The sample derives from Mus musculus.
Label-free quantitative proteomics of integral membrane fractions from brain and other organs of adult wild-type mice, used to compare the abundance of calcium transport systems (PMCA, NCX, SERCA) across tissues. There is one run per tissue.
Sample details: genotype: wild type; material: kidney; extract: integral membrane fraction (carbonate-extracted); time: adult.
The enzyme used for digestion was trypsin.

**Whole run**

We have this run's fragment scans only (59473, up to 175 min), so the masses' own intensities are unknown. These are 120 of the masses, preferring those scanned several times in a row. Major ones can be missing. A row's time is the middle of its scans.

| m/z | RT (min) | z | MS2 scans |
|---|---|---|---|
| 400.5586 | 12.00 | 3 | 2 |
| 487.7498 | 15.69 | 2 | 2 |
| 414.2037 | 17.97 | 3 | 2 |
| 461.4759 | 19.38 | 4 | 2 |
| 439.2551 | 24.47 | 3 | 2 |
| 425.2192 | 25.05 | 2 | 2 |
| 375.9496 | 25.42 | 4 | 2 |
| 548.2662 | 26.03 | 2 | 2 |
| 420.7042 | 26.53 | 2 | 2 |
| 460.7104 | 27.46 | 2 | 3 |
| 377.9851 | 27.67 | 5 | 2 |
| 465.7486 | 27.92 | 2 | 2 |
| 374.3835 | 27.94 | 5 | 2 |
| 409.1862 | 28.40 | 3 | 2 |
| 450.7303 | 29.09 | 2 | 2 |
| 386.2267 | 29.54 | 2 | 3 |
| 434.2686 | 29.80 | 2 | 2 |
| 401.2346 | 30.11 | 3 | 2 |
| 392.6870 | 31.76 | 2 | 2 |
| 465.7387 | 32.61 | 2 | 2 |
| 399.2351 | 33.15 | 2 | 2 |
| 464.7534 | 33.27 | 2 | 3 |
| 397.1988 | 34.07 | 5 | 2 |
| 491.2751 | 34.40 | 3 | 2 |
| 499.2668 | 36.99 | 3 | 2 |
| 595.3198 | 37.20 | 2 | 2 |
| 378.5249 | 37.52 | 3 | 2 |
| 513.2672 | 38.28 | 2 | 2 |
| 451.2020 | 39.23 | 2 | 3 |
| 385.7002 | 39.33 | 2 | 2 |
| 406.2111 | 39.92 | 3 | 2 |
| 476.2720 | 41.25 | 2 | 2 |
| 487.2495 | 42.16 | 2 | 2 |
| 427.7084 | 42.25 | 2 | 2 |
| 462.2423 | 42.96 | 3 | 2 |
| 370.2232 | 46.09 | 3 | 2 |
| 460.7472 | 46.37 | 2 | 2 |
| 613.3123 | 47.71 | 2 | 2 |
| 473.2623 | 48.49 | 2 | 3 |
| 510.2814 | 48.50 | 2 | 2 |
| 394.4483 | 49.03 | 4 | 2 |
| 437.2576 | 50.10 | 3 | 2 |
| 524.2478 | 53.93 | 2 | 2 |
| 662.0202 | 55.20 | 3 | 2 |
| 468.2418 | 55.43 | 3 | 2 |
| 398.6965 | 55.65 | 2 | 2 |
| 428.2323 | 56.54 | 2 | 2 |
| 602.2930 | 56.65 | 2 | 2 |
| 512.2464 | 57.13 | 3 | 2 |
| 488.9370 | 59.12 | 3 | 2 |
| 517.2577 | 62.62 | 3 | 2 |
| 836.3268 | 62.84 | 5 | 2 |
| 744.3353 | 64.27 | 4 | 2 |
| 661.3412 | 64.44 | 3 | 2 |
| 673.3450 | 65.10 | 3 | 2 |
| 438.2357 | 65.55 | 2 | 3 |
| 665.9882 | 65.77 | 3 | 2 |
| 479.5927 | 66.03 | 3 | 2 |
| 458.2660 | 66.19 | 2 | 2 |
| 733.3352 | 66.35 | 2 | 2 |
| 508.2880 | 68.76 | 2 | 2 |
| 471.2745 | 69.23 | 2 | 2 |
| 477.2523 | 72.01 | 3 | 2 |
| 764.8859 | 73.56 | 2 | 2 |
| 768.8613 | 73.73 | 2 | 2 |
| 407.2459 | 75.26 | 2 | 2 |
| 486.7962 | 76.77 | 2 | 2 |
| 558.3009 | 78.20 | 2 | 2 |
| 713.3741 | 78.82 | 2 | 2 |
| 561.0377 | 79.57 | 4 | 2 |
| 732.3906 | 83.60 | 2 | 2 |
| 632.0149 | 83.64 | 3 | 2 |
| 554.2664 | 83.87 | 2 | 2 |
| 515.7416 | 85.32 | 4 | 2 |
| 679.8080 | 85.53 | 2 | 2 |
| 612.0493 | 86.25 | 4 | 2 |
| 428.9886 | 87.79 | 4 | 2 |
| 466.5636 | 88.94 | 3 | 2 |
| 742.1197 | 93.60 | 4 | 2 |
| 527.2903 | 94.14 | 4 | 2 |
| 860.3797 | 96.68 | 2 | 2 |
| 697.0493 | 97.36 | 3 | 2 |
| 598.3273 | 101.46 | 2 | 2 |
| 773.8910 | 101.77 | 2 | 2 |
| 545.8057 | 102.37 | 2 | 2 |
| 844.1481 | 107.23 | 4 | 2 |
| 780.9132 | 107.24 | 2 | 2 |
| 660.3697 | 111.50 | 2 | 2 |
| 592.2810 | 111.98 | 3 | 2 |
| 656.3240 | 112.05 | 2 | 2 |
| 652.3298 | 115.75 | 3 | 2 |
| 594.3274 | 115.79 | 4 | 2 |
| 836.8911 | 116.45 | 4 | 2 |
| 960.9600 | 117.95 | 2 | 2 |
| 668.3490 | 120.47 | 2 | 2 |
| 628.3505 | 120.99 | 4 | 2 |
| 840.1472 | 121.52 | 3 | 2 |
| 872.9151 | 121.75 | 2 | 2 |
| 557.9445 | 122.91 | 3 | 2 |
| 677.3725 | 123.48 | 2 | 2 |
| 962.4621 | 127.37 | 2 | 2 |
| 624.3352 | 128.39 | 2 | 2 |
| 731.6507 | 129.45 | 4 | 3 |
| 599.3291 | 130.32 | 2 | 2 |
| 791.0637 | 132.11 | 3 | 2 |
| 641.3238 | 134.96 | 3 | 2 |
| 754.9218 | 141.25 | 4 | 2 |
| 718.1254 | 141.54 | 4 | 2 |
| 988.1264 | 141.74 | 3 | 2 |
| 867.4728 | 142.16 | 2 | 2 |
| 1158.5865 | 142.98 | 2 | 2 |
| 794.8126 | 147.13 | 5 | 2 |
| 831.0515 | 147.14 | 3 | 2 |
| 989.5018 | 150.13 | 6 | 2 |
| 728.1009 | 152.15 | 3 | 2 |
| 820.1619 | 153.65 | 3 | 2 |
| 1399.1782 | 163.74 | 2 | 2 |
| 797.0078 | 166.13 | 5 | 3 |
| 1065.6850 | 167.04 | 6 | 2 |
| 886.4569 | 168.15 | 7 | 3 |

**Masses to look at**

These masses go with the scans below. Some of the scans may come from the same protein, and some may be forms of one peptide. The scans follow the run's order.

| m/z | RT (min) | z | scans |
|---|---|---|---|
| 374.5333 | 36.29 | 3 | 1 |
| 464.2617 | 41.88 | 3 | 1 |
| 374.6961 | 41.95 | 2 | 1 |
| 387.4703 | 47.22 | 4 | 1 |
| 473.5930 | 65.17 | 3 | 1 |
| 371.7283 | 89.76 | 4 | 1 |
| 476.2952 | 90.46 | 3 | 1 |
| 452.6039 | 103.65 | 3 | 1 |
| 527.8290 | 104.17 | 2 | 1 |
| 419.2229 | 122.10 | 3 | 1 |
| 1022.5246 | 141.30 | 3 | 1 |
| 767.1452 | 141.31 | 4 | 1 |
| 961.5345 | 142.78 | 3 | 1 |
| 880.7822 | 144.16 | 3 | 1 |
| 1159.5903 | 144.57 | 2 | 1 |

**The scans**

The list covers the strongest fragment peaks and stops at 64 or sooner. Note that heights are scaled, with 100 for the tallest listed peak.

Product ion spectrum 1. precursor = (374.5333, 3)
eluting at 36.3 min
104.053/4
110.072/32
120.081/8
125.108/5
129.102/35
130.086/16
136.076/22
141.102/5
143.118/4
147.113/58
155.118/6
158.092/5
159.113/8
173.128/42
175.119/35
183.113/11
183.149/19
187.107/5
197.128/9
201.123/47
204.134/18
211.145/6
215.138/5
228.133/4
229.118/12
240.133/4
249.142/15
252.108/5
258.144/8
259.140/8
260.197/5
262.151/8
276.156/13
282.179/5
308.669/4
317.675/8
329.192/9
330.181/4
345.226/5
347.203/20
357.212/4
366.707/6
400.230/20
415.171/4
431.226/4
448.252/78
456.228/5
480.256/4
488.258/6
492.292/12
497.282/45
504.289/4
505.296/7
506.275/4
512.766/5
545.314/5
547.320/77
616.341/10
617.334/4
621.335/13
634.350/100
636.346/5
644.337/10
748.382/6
Fragment assignments: 634.350 y6; 497.282 y5; 175.119 y1; 110.072 H immonium; 136.076 Y immonium; 400.230 y4; 183.149 a2; 249.142 y5^2+; 329.192 y3; 317.675 y6^2+; 748.382 y7; 211.145 b2; 488.258 b4; 158.092 y1-NH3; 512.766 y9^2+; 456.228 y8^2+; 415.171 YNH internal; 480.256 y5-NH3
ID: PLYNHPAGPR (confidence 0.99)

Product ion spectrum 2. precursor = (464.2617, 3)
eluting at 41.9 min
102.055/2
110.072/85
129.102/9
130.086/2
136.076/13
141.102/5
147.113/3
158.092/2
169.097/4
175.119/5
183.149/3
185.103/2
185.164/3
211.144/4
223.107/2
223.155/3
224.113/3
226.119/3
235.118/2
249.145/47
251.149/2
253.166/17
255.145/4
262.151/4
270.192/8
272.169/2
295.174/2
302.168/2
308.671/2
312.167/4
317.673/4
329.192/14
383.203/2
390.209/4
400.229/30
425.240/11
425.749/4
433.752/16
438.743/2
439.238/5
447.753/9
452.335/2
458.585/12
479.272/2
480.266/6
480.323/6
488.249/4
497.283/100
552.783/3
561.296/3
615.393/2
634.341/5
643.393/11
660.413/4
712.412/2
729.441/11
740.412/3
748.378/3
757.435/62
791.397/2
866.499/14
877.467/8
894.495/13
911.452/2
Against scan 1, this peptide measures about 269.19 Da heavier. The peaks in common include that scan's y1, y3, y4, y5, y5^2+, y6, y6^2+ and y7. Shifted by that mass: that scan's b2 to 480.323 (b4 here), b4 to 757.435 (b6 here).
Fragment assignments: 497.283 y5; 110.072 H immonium; 757.435 b6; 249.145 y5^2+; 400.229 y4; 253.166 b2-NH3; 329.192 y3; 866.499 a7; 894.495 b7; 136.076 Y immonium; 458.585 p-NH3^3+; 729.441 a6; 643.393 b5; 447.753 b7^2+; 877.467 b7-NH3; 270.192 b2; 480.323 b4; 175.119 y1; 141.102 PA-CO internal; 634.341 y6; 439.238 b7-NH3^2+; 312.167 y3-NH3; 317.673 y6^2+; 211.144 PL internal; 488.249 PLYN internal; 169.097 PA internal; 255.145 y2-NH3; 561.296 y10^2+; 183.149 PL-CO internal; 552.783 y10-NH3^2+; 748.378 y7; 226.119 PAG internal; 740.412 b6-NH3; 615.393 a5; 383.203 y4-NH3; 911.452 y8; 452.335 a4; 235.118 HP internal; 158.092 y1-NH3; 272.169 y2; 438.743 b7-H2O^2+
ID: LRPLYNHPAGPR (confidence 0.99)

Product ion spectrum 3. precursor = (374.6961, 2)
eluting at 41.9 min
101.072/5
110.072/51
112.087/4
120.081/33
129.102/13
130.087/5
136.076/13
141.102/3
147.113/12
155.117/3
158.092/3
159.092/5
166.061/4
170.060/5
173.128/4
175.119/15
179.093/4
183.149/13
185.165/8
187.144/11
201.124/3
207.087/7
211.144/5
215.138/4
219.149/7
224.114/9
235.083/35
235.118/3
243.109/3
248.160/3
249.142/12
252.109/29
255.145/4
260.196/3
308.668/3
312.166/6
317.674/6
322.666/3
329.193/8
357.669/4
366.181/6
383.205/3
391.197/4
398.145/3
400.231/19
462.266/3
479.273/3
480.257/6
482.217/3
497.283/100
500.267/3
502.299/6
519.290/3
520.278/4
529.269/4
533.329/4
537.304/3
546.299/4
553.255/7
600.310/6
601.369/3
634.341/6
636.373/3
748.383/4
Compared with scan 1, this peptide measures about 373.20 Da lighter. Shared peaks include scan 1's y1, y3, y4, y5, y5^2+, y6 and y6^2+.
Fragment assignments: 497.283 y5; 110.072 H immonium; 235.083 b2-NH3; 252.109 b2; 400.231 y4; 175.119 y1; 249.142 y5^2+; 224.114 a2; 329.193 y3; 634.341 y6; 480.257 y5-NH3; 366.181 p-NH3^2+; 317.674 y6^2+; 312.166 y3-NH3; 748.383 p; 255.145 y2-NH3; 112.087 R-NH3 immonium; 235.118 HP internal; 158.092 y1-NH3; 383.205 y4-NH3
ID: NHPAGPR (confidence 0.99)

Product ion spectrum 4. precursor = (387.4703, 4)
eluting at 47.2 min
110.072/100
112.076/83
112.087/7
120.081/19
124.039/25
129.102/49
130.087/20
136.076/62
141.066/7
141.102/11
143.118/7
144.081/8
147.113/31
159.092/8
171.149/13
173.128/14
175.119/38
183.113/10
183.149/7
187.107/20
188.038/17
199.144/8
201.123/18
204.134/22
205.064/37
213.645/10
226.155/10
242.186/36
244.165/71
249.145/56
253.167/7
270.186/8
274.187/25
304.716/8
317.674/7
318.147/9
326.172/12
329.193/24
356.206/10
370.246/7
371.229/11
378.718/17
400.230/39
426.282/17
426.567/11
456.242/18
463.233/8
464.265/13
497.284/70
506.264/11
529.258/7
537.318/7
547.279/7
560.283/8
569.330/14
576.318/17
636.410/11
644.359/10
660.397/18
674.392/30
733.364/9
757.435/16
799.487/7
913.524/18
Fragment assignments: none made
ID: unknown

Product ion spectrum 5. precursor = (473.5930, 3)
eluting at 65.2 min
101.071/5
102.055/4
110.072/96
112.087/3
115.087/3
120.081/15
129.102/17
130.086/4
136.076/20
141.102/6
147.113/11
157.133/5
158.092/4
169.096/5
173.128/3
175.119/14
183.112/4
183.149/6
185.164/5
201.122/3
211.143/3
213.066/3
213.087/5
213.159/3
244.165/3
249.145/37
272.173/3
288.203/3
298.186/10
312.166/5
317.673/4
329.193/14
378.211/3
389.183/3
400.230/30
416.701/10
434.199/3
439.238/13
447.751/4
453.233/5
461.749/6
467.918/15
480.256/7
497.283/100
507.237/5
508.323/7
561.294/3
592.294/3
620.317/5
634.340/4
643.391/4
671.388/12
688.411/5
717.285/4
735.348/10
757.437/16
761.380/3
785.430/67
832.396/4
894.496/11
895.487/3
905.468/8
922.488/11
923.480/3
Against scan 2, the neutral mass is about 27.99 Da heavier. The peaks in common include scan 2's y2, y3, y4, y5, y5^2+, y6, y6^2+ and y10^2+. Shifted by that mass: scan 2's b2 to 298.186, b4 to 508.323, b5 to 671.388, b6 to 785.430, b7 to 922.488.
Fragment assignments: 497.283 y5; 110.072 H immonium; 785.430 b6; 249.145 y5^2+; 400.230 y4; 136.076 Y immonium; 757.437 a6; 467.918 p-NH3^3+; 175.119 y1; 329.193 y3; 671.388 b5; 894.496 a7; 922.488 b7; 298.186 b2; 905.468 b7-NH3; 508.323 b4; 480.256 y5-NH3; 141.102 PA-CO internal; 461.749 b7^2+; 183.149 PL-CO internal; 312.166 y3-NH3; 169.096 PA internal; 453.233 b7-NH3^2+; 634.340 y6; 317.673 y6^2+; 643.391 a5; 158.092 y1-NH3; 112.087 R-NH3 immonium; 211.143 PL internal; 378.211 b3-NH3; 561.294 y10^2+; 272.173 y2
ID: [Formyl]-LRPLYNHPAGPR (confidence 0.85)

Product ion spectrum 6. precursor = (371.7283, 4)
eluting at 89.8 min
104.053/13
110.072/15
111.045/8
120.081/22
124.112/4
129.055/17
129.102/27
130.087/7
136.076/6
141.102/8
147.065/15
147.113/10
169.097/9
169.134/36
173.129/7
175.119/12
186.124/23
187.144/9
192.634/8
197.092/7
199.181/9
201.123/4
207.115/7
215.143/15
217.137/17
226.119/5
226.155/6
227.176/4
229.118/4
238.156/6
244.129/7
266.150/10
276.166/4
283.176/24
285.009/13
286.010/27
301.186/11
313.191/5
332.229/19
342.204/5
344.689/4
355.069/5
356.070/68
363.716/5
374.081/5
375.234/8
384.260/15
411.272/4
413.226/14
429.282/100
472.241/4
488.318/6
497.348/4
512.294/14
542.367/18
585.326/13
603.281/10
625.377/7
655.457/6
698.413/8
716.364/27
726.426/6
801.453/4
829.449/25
Fragment assignments: 429.282 y3; 716.364 b6; 129.102 y1-H2O; 829.449 b7; 332.229 y2; 542.367 y4; 217.137 a2; 215.143 y3^2+; 104.053 M immonium; 147.113 y1; 130.087 y1-NH3; 342.204 VEL internal; 411.272 y3-H2O; 801.453 a7; 472.241 DKVE internal
ID: LMDKVELLLPK[Carbamidomethyl]K (confidence 0.90)

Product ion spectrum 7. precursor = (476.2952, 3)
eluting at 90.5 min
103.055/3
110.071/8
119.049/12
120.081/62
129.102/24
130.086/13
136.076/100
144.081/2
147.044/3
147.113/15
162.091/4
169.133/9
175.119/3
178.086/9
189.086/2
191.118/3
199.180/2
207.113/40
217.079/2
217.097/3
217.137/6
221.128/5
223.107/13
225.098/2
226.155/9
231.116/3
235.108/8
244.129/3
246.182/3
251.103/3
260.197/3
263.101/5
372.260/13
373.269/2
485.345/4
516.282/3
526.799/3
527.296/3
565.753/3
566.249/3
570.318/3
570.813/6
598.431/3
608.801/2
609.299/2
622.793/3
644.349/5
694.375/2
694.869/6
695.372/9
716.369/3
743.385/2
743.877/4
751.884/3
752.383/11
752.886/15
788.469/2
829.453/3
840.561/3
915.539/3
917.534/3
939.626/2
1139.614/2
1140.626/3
Relative to scan 6, this peptide measures about 57.02 Da lighter. The peaks in common include scan 6's b6, b7 and y1. Moved by the same mass: that scan's y3 to 372.260, y4 to 485.345.
Fragment assignments: 129.102 y1-H2O; 147.113 y1; 130.086 y1-NH3; 372.260 y3; 217.137 a2; 485.345 y4; 840.561 y7; 829.453 b7; 716.369 b6; 598.431 y5; 939.626 y8
ID: LMDKVELLLPKK (confidence 0.90)

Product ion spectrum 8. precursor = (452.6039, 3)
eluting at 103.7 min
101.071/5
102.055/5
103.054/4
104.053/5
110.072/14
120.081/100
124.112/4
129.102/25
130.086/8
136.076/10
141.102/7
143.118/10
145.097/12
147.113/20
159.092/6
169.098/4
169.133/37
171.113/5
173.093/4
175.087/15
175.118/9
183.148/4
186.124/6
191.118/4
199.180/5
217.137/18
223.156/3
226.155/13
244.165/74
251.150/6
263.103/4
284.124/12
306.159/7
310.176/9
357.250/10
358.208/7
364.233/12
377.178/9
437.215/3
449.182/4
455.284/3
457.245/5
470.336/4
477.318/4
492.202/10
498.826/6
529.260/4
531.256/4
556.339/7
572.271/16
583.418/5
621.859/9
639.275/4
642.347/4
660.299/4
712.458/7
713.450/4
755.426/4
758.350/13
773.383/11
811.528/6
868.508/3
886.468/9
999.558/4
Fragment assignments: 244.165 y2; 129.102 y1-H2O; 147.113 y1; 217.137 a2; 226.155 y2-H2O; 773.383 b6; 357.250 y3; 886.468 b7; 621.859 y10^2+; 130.086 y1-NH3; 556.339 y9^2+; 712.458 y6; 811.528 y7; 498.826 y8^2+; 102.055 E immonium; 104.053 M immonium; 583.418 y5; 999.558 b8; 531.256 MDK[Carbamidomethyl]V internal; 470.336 y4; 529.260 DK[Carbamidomethyl]VE internal; 455.284 VELL internal
ID: LMDK[Carbamidomethyl]VELLLPK (confidence 0.70)

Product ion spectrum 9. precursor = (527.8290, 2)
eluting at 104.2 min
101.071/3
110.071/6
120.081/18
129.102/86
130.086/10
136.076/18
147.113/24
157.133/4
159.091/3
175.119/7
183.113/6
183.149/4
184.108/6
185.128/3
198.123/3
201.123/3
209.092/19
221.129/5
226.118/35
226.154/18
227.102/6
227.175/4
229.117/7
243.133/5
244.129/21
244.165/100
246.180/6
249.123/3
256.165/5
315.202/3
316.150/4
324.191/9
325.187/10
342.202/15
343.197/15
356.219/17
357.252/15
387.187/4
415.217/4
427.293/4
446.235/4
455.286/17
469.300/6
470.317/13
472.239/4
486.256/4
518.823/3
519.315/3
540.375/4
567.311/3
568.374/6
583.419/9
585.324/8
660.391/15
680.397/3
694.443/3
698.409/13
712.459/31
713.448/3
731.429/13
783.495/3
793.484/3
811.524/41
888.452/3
Fragment assignments: 244.165 y2; 129.102 y1-H2O; 811.524 y7; 226.118 b2-H2O; 712.459 y6; 147.113 y1; 244.129 b2; 226.154 y2-H2O; 455.286 VELL internal; 356.219 ELL internal; 343.197 b3; 342.202 VEL internal; 357.252 y3; 470.317 y8^2+; 698.409 b6; 325.187 b3-H2O; 130.086 y1-NH3; 324.191 VEL-H2O internal; 583.419 y5; 585.324 b5; 229.117 VE internal; 227.102 b2-NH3; 469.300 ELLL internal; 243.133 EL internal; 227.175 LL internal; 472.239 b4; 793.484 b7-H2O; 315.202 a3; 680.397 b6-H2O; 518.823 p-H2O^2+; 567.311 b5-H2O; 694.443 y6-H2O; 201.123 VE-CO internal; 519.315 p-NH3^2+
ID: DKVELLLPK (confidence 0.99)

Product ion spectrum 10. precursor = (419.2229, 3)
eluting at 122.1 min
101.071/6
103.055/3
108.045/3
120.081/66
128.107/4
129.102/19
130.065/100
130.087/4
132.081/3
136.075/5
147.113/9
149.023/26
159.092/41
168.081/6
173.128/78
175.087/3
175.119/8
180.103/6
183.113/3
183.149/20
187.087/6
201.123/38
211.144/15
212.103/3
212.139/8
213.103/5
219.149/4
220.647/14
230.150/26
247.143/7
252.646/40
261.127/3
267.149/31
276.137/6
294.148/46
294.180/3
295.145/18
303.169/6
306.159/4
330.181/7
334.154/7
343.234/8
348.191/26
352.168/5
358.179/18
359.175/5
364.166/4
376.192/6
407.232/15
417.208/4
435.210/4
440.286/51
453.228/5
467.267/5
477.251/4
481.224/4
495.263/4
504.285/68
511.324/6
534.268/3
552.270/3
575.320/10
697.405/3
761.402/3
Fragment assignments: 173.128 a2; 504.285 y4; 120.081 F immonium; 440.286 y4-CH4SO; 294.148 y2; 159.092 W immonium; 252.646 y4^2+; 201.123 b2; 267.149 FF-CO internal; 230.150 y2-CH4SO; 348.191 b3; 183.149 PI-CO internal; 129.102 y1-H2O; 295.145 FF internal; 358.179 PIM[Oxidation] internal; 407.232 y3; 211.144 PI internal; 220.647 y4-CH4SO^2+; 575.320 y5; 147.113 y1; 343.234 y3-CH4SO; 330.181 b3-H2O; 247.143 VF internal; 334.154 FW internal; 276.137 y2-H2O; 511.324 y5-CH4SO; 467.267 a4; 306.159 FW-CO internal; 495.263 b4; 481.224 FFW internal; 477.251 b4-H2O; 219.149 VF-CO internal; 130.087 y1-NH3; 761.402 y6; 261.127 IM[Oxidation] internal; 183.113 b2-H2O; 697.405 y6-CH4SO
ID: TVFFWAPIM[Oxidation]K (confidence 0.99)

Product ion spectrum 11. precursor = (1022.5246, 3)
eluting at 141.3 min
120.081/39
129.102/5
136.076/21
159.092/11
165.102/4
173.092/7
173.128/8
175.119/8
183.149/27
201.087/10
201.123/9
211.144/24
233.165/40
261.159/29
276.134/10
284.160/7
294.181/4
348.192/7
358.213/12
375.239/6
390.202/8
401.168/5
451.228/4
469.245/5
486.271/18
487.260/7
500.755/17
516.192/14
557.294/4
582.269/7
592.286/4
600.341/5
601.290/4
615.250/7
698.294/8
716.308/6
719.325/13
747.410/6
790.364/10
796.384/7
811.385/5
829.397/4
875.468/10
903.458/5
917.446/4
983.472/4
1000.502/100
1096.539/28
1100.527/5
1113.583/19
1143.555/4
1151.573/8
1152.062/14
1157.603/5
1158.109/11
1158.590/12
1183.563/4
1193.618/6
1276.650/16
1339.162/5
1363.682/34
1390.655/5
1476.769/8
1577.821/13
Against scan 10, this peptide measures about 1809.91 Da heavier. The peaks in common include scan 10's b2 and b3. Shifted by that mass, divided by the ion's charge: that scan's y4^2+ to 1157.603 (y21^2+ here).
Fragment assignments: 120.081 F immonium; 1577.821 b13; 1158.590 y11; 1158.109 y21^2+ 13C; 159.092 W immonium; 201.123 b2; 173.128 a2; 348.192 b3; 600.341 y5; 129.102 y1-H2O; 1157.603 y21^2+; 917.446 y8
ID: TVFFWAPIMKWGLVC[Carbamidomethyl]AGLADMARPAEK (confidence 0.90)

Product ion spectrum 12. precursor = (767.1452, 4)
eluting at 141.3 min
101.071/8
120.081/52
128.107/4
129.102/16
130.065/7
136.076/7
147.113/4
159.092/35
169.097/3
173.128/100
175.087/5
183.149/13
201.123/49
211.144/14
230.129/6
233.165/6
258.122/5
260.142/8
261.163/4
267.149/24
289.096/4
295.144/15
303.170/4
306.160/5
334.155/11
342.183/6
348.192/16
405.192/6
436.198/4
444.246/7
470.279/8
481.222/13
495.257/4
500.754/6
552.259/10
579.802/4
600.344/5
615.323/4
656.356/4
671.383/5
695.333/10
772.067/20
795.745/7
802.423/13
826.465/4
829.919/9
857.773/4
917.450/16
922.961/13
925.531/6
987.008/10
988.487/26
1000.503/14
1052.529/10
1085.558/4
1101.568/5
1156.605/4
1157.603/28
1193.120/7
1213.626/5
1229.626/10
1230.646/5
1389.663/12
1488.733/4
The same neutral mass as scan 11, at another charge and at about the same time. Shared peaks include that scan's b2, b3, y5, y8 and y21^2+.
Fragment assignments: 173.128 a2; 120.081 F immonium; 201.123 b2; 159.092 W immonium; 1157.603 y21^2+; 988.487 y9; 267.149 FF-CO internal; 772.067 y21^3+; 348.192 b3; 129.102 y1-H2O; 917.450 y8; 295.144 FF internal; 211.144 PI internal; 481.222 FFW internal; 922.961 y17^2+; 183.149 PI-CO internal; 802.423 y7; 1389.663 y13; 334.155 FW internal; 987.008 y18^2+; 1052.529 y19^2+; 552.259 FFWA internal; 695.333 y13^2+; 1229.626 y12; 829.919 y16^2+; 260.142 MK internal; 470.279 PIMK internal; 444.246 y4; 1193.120 y22^2+; 795.745 y22^3+; 230.129 WA-CO internal; 342.183 PIM internal; 405.192 FWA internal; 1101.568 y10; 671.383 y6; 258.122 WA internal; 600.344 y5; 306.160 FW-CO internal; 1488.733 y14; 579.802 y11^2+; 615.323 y12^2+; 857.773 y23^3+; 656.356 PIMKW internal; 147.113 y1; 289.096 C[Carbamidomethyl]AG internal; 495.257 b4; 169.097 AP internal
ID: TVFFWAPIMKWGLVC[Carbamidomethyl]AGLADMARPAEK (confidence 0.99)

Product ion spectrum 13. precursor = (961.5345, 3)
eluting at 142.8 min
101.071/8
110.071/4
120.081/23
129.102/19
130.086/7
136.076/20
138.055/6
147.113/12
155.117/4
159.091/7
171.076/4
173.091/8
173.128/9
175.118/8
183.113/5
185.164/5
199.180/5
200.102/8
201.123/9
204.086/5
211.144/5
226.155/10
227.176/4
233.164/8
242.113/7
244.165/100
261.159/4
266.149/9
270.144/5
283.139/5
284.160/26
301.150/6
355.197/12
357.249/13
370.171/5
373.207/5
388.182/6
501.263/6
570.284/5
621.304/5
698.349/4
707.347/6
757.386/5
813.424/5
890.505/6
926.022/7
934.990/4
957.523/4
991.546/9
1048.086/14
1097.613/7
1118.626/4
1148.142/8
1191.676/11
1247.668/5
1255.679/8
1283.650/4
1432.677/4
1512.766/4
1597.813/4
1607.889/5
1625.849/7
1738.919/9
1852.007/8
Fragment assignments: 244.165 y2; 284.160 b3-H2O; 120.081 F immonium; 136.076 Y immonium; 129.102 y1-H2O; 1048.086 y18^2+; 357.249 y3; 147.113 y1; 355.197 b4-H2O; 1191.676 y21^2+; 226.155 y2-H2O; 201.123 b2; 173.128 a2; 991.546 y17^2+; 101.071 Q immonium; 200.102 AQ internal; 1148.142 y20^2+; 233.164 FI-CO internal; 173.091 TA internal; 1255.679 y22^2+; 159.091 W immonium; 1097.613 y19^2+; 130.086 y1-NH3; 926.022 y16^2+; 301.150 TAQ internal; 388.182 STAQ internal; 501.263 b5; 890.505 y15^2+; 373.207 b4; 570.284 b6-H2O; 183.113 b2-H2O; 199.180 II-CO internal; 211.144 IP internal; 283.139 TAQ-H2O internal; 261.159 FI internal; 227.176 II internal
ID: LSTAQSTVLMATGFIWSRYSLVIIPK (confidence 0.90)

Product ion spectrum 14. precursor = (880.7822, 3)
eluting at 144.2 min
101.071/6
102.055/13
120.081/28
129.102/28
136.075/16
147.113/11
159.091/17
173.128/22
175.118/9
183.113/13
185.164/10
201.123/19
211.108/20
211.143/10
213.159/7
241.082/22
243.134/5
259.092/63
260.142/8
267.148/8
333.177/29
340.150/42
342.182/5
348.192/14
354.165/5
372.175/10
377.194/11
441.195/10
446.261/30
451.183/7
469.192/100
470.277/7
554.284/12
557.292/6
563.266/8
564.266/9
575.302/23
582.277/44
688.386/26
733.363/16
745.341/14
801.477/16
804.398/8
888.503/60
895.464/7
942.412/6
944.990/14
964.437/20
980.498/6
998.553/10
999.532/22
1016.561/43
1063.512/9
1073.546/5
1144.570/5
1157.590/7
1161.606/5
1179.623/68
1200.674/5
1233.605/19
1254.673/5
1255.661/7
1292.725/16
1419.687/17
Compared with scan 12, the neutral mass is about 425.23 Da lighter. Shared peaks include scan 12's b2 and b3. Shifted by that mass: that scan's y5 to 175.118 (y1 here), y7 to 377.194 (y3 here), y9 to 563.266 (y5 here), y12 to 804.398 (y8 here), y13 to 964.437 (y9 here).
Fragment assignments: 120.081 F immonium; 173.128 a2; 964.437 y9; 201.123 b2; 1233.605 y12; 159.091 W immonium; 1419.687 y13; 733.363 y7; 348.192 b3; 944.990 y17^2+; 183.113 b2-H2O; 377.194 y3; 1063.512 y10; 175.118 y1; 804.398 y8; 563.266 y5; 470.277 PIMK internal; 980.498 y18^2+; 342.182 PIM internal; 1073.546 y19^2+
ID: TVFFWAPIMKWGLVC[Carbamidomethyl]AGLADMAR (confidence 0.99)

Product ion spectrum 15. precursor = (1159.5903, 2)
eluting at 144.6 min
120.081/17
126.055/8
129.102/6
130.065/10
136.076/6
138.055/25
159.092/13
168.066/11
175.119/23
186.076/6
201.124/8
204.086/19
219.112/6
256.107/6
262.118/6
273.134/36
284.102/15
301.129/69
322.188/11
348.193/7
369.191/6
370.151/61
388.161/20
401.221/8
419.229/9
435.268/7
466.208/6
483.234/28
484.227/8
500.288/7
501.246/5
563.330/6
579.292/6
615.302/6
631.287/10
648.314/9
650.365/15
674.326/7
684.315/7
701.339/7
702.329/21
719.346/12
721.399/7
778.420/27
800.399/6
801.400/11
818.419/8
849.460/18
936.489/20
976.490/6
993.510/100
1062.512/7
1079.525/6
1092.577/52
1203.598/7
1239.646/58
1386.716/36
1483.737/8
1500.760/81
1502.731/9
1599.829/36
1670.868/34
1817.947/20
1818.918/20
Fragment assignments: 993.510 y10; 1500.760 y14; 301.129 b2; 370.151 b3-H2O; 1239.646 y12; 1092.577 y11; 1386.716 y13; 273.134 a2; 1599.829 y15; 1670.868 y16; 483.234 b4-H2O; 778.420 y7; 175.119 y1; 702.329 b6-NH3; 388.161 b3; 936.489 y9; 1817.947 y17; 849.460 y8; 120.081 F immonium; 284.102 b2-NH3; 650.365 y5; 159.092 W immonium; 719.346 b6; 322.188 y2; 801.400 b7-NH3; 631.287 b5-NH3; 648.314 b5; 419.229 SLFA internal; 201.124 SL internal; 818.419 b7; 1483.737 y14-NH3; 721.399 y6; 701.339 b6-H2O; 348.193 SLF internal; 435.268 y3; 1062.512 b9-NH3; 563.330 y4; 262.118 NF internal; 219.112 FA internal; 1079.525 b9; 976.490 y10-NH3; 501.246 b4
ID: NWSLFAVNFFVGSAGASQLFR (confidence 0.99)

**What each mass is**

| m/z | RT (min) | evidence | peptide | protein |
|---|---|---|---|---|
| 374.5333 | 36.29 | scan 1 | PLYNHPAGPR | Mpc2 |
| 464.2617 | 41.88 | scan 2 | LRPLYNHPAGPR | Mpc2 |
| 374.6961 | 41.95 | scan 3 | NHPAGPR | Mpc2 |
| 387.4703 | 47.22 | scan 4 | unlabelled | - |
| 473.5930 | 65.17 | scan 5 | [Formyl]-LRPLYNHPAGPR | Mpc2 |
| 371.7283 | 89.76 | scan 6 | LMDKVELLLPK[Carbamidomethyl]K | Mpc2 |
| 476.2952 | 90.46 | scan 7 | LMDKVELLLPKK | Mpc2 |
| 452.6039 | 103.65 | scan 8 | LMDK[Carbamidomethyl]VELLLPK (uncertain) | Mpc2, if the peptide is right |
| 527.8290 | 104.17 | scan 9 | DKVELLLPK | Mpc2 |
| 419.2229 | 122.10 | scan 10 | TVFFWAPIM[Oxidation]K | Mpc2 |
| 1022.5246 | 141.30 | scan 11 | TVFFWAPIMKWGLVC[Carbamidomethyl]AGLADMARPAEK | Mpc2 |
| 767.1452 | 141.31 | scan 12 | TVFFWAPIMKWGLVC[Carbamidomethyl]AGLADMARPAEK | Mpc2 |
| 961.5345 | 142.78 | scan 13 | LSTAQSTVLMATGFIWSRYSLVIIPK | Mpc2 |
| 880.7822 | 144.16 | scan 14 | TVFFWAPIMKWGLVC[Carbamidomethyl]AGLADMAR | Mpc2 |
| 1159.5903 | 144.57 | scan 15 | NWSLFAVNFFVGSAGASQLFR | Mpc2 |

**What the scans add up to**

- Scans 1, 2, 3, 5, 6, 7, 9, 10, 11, 12, 13, 14 and 15: 10 peptides of Mitochondrial pyruvate carrier 2 (Mpc2, Q9D023). These scans cover residues 16-113 of its 127 residues. Scan 8 may belong here too.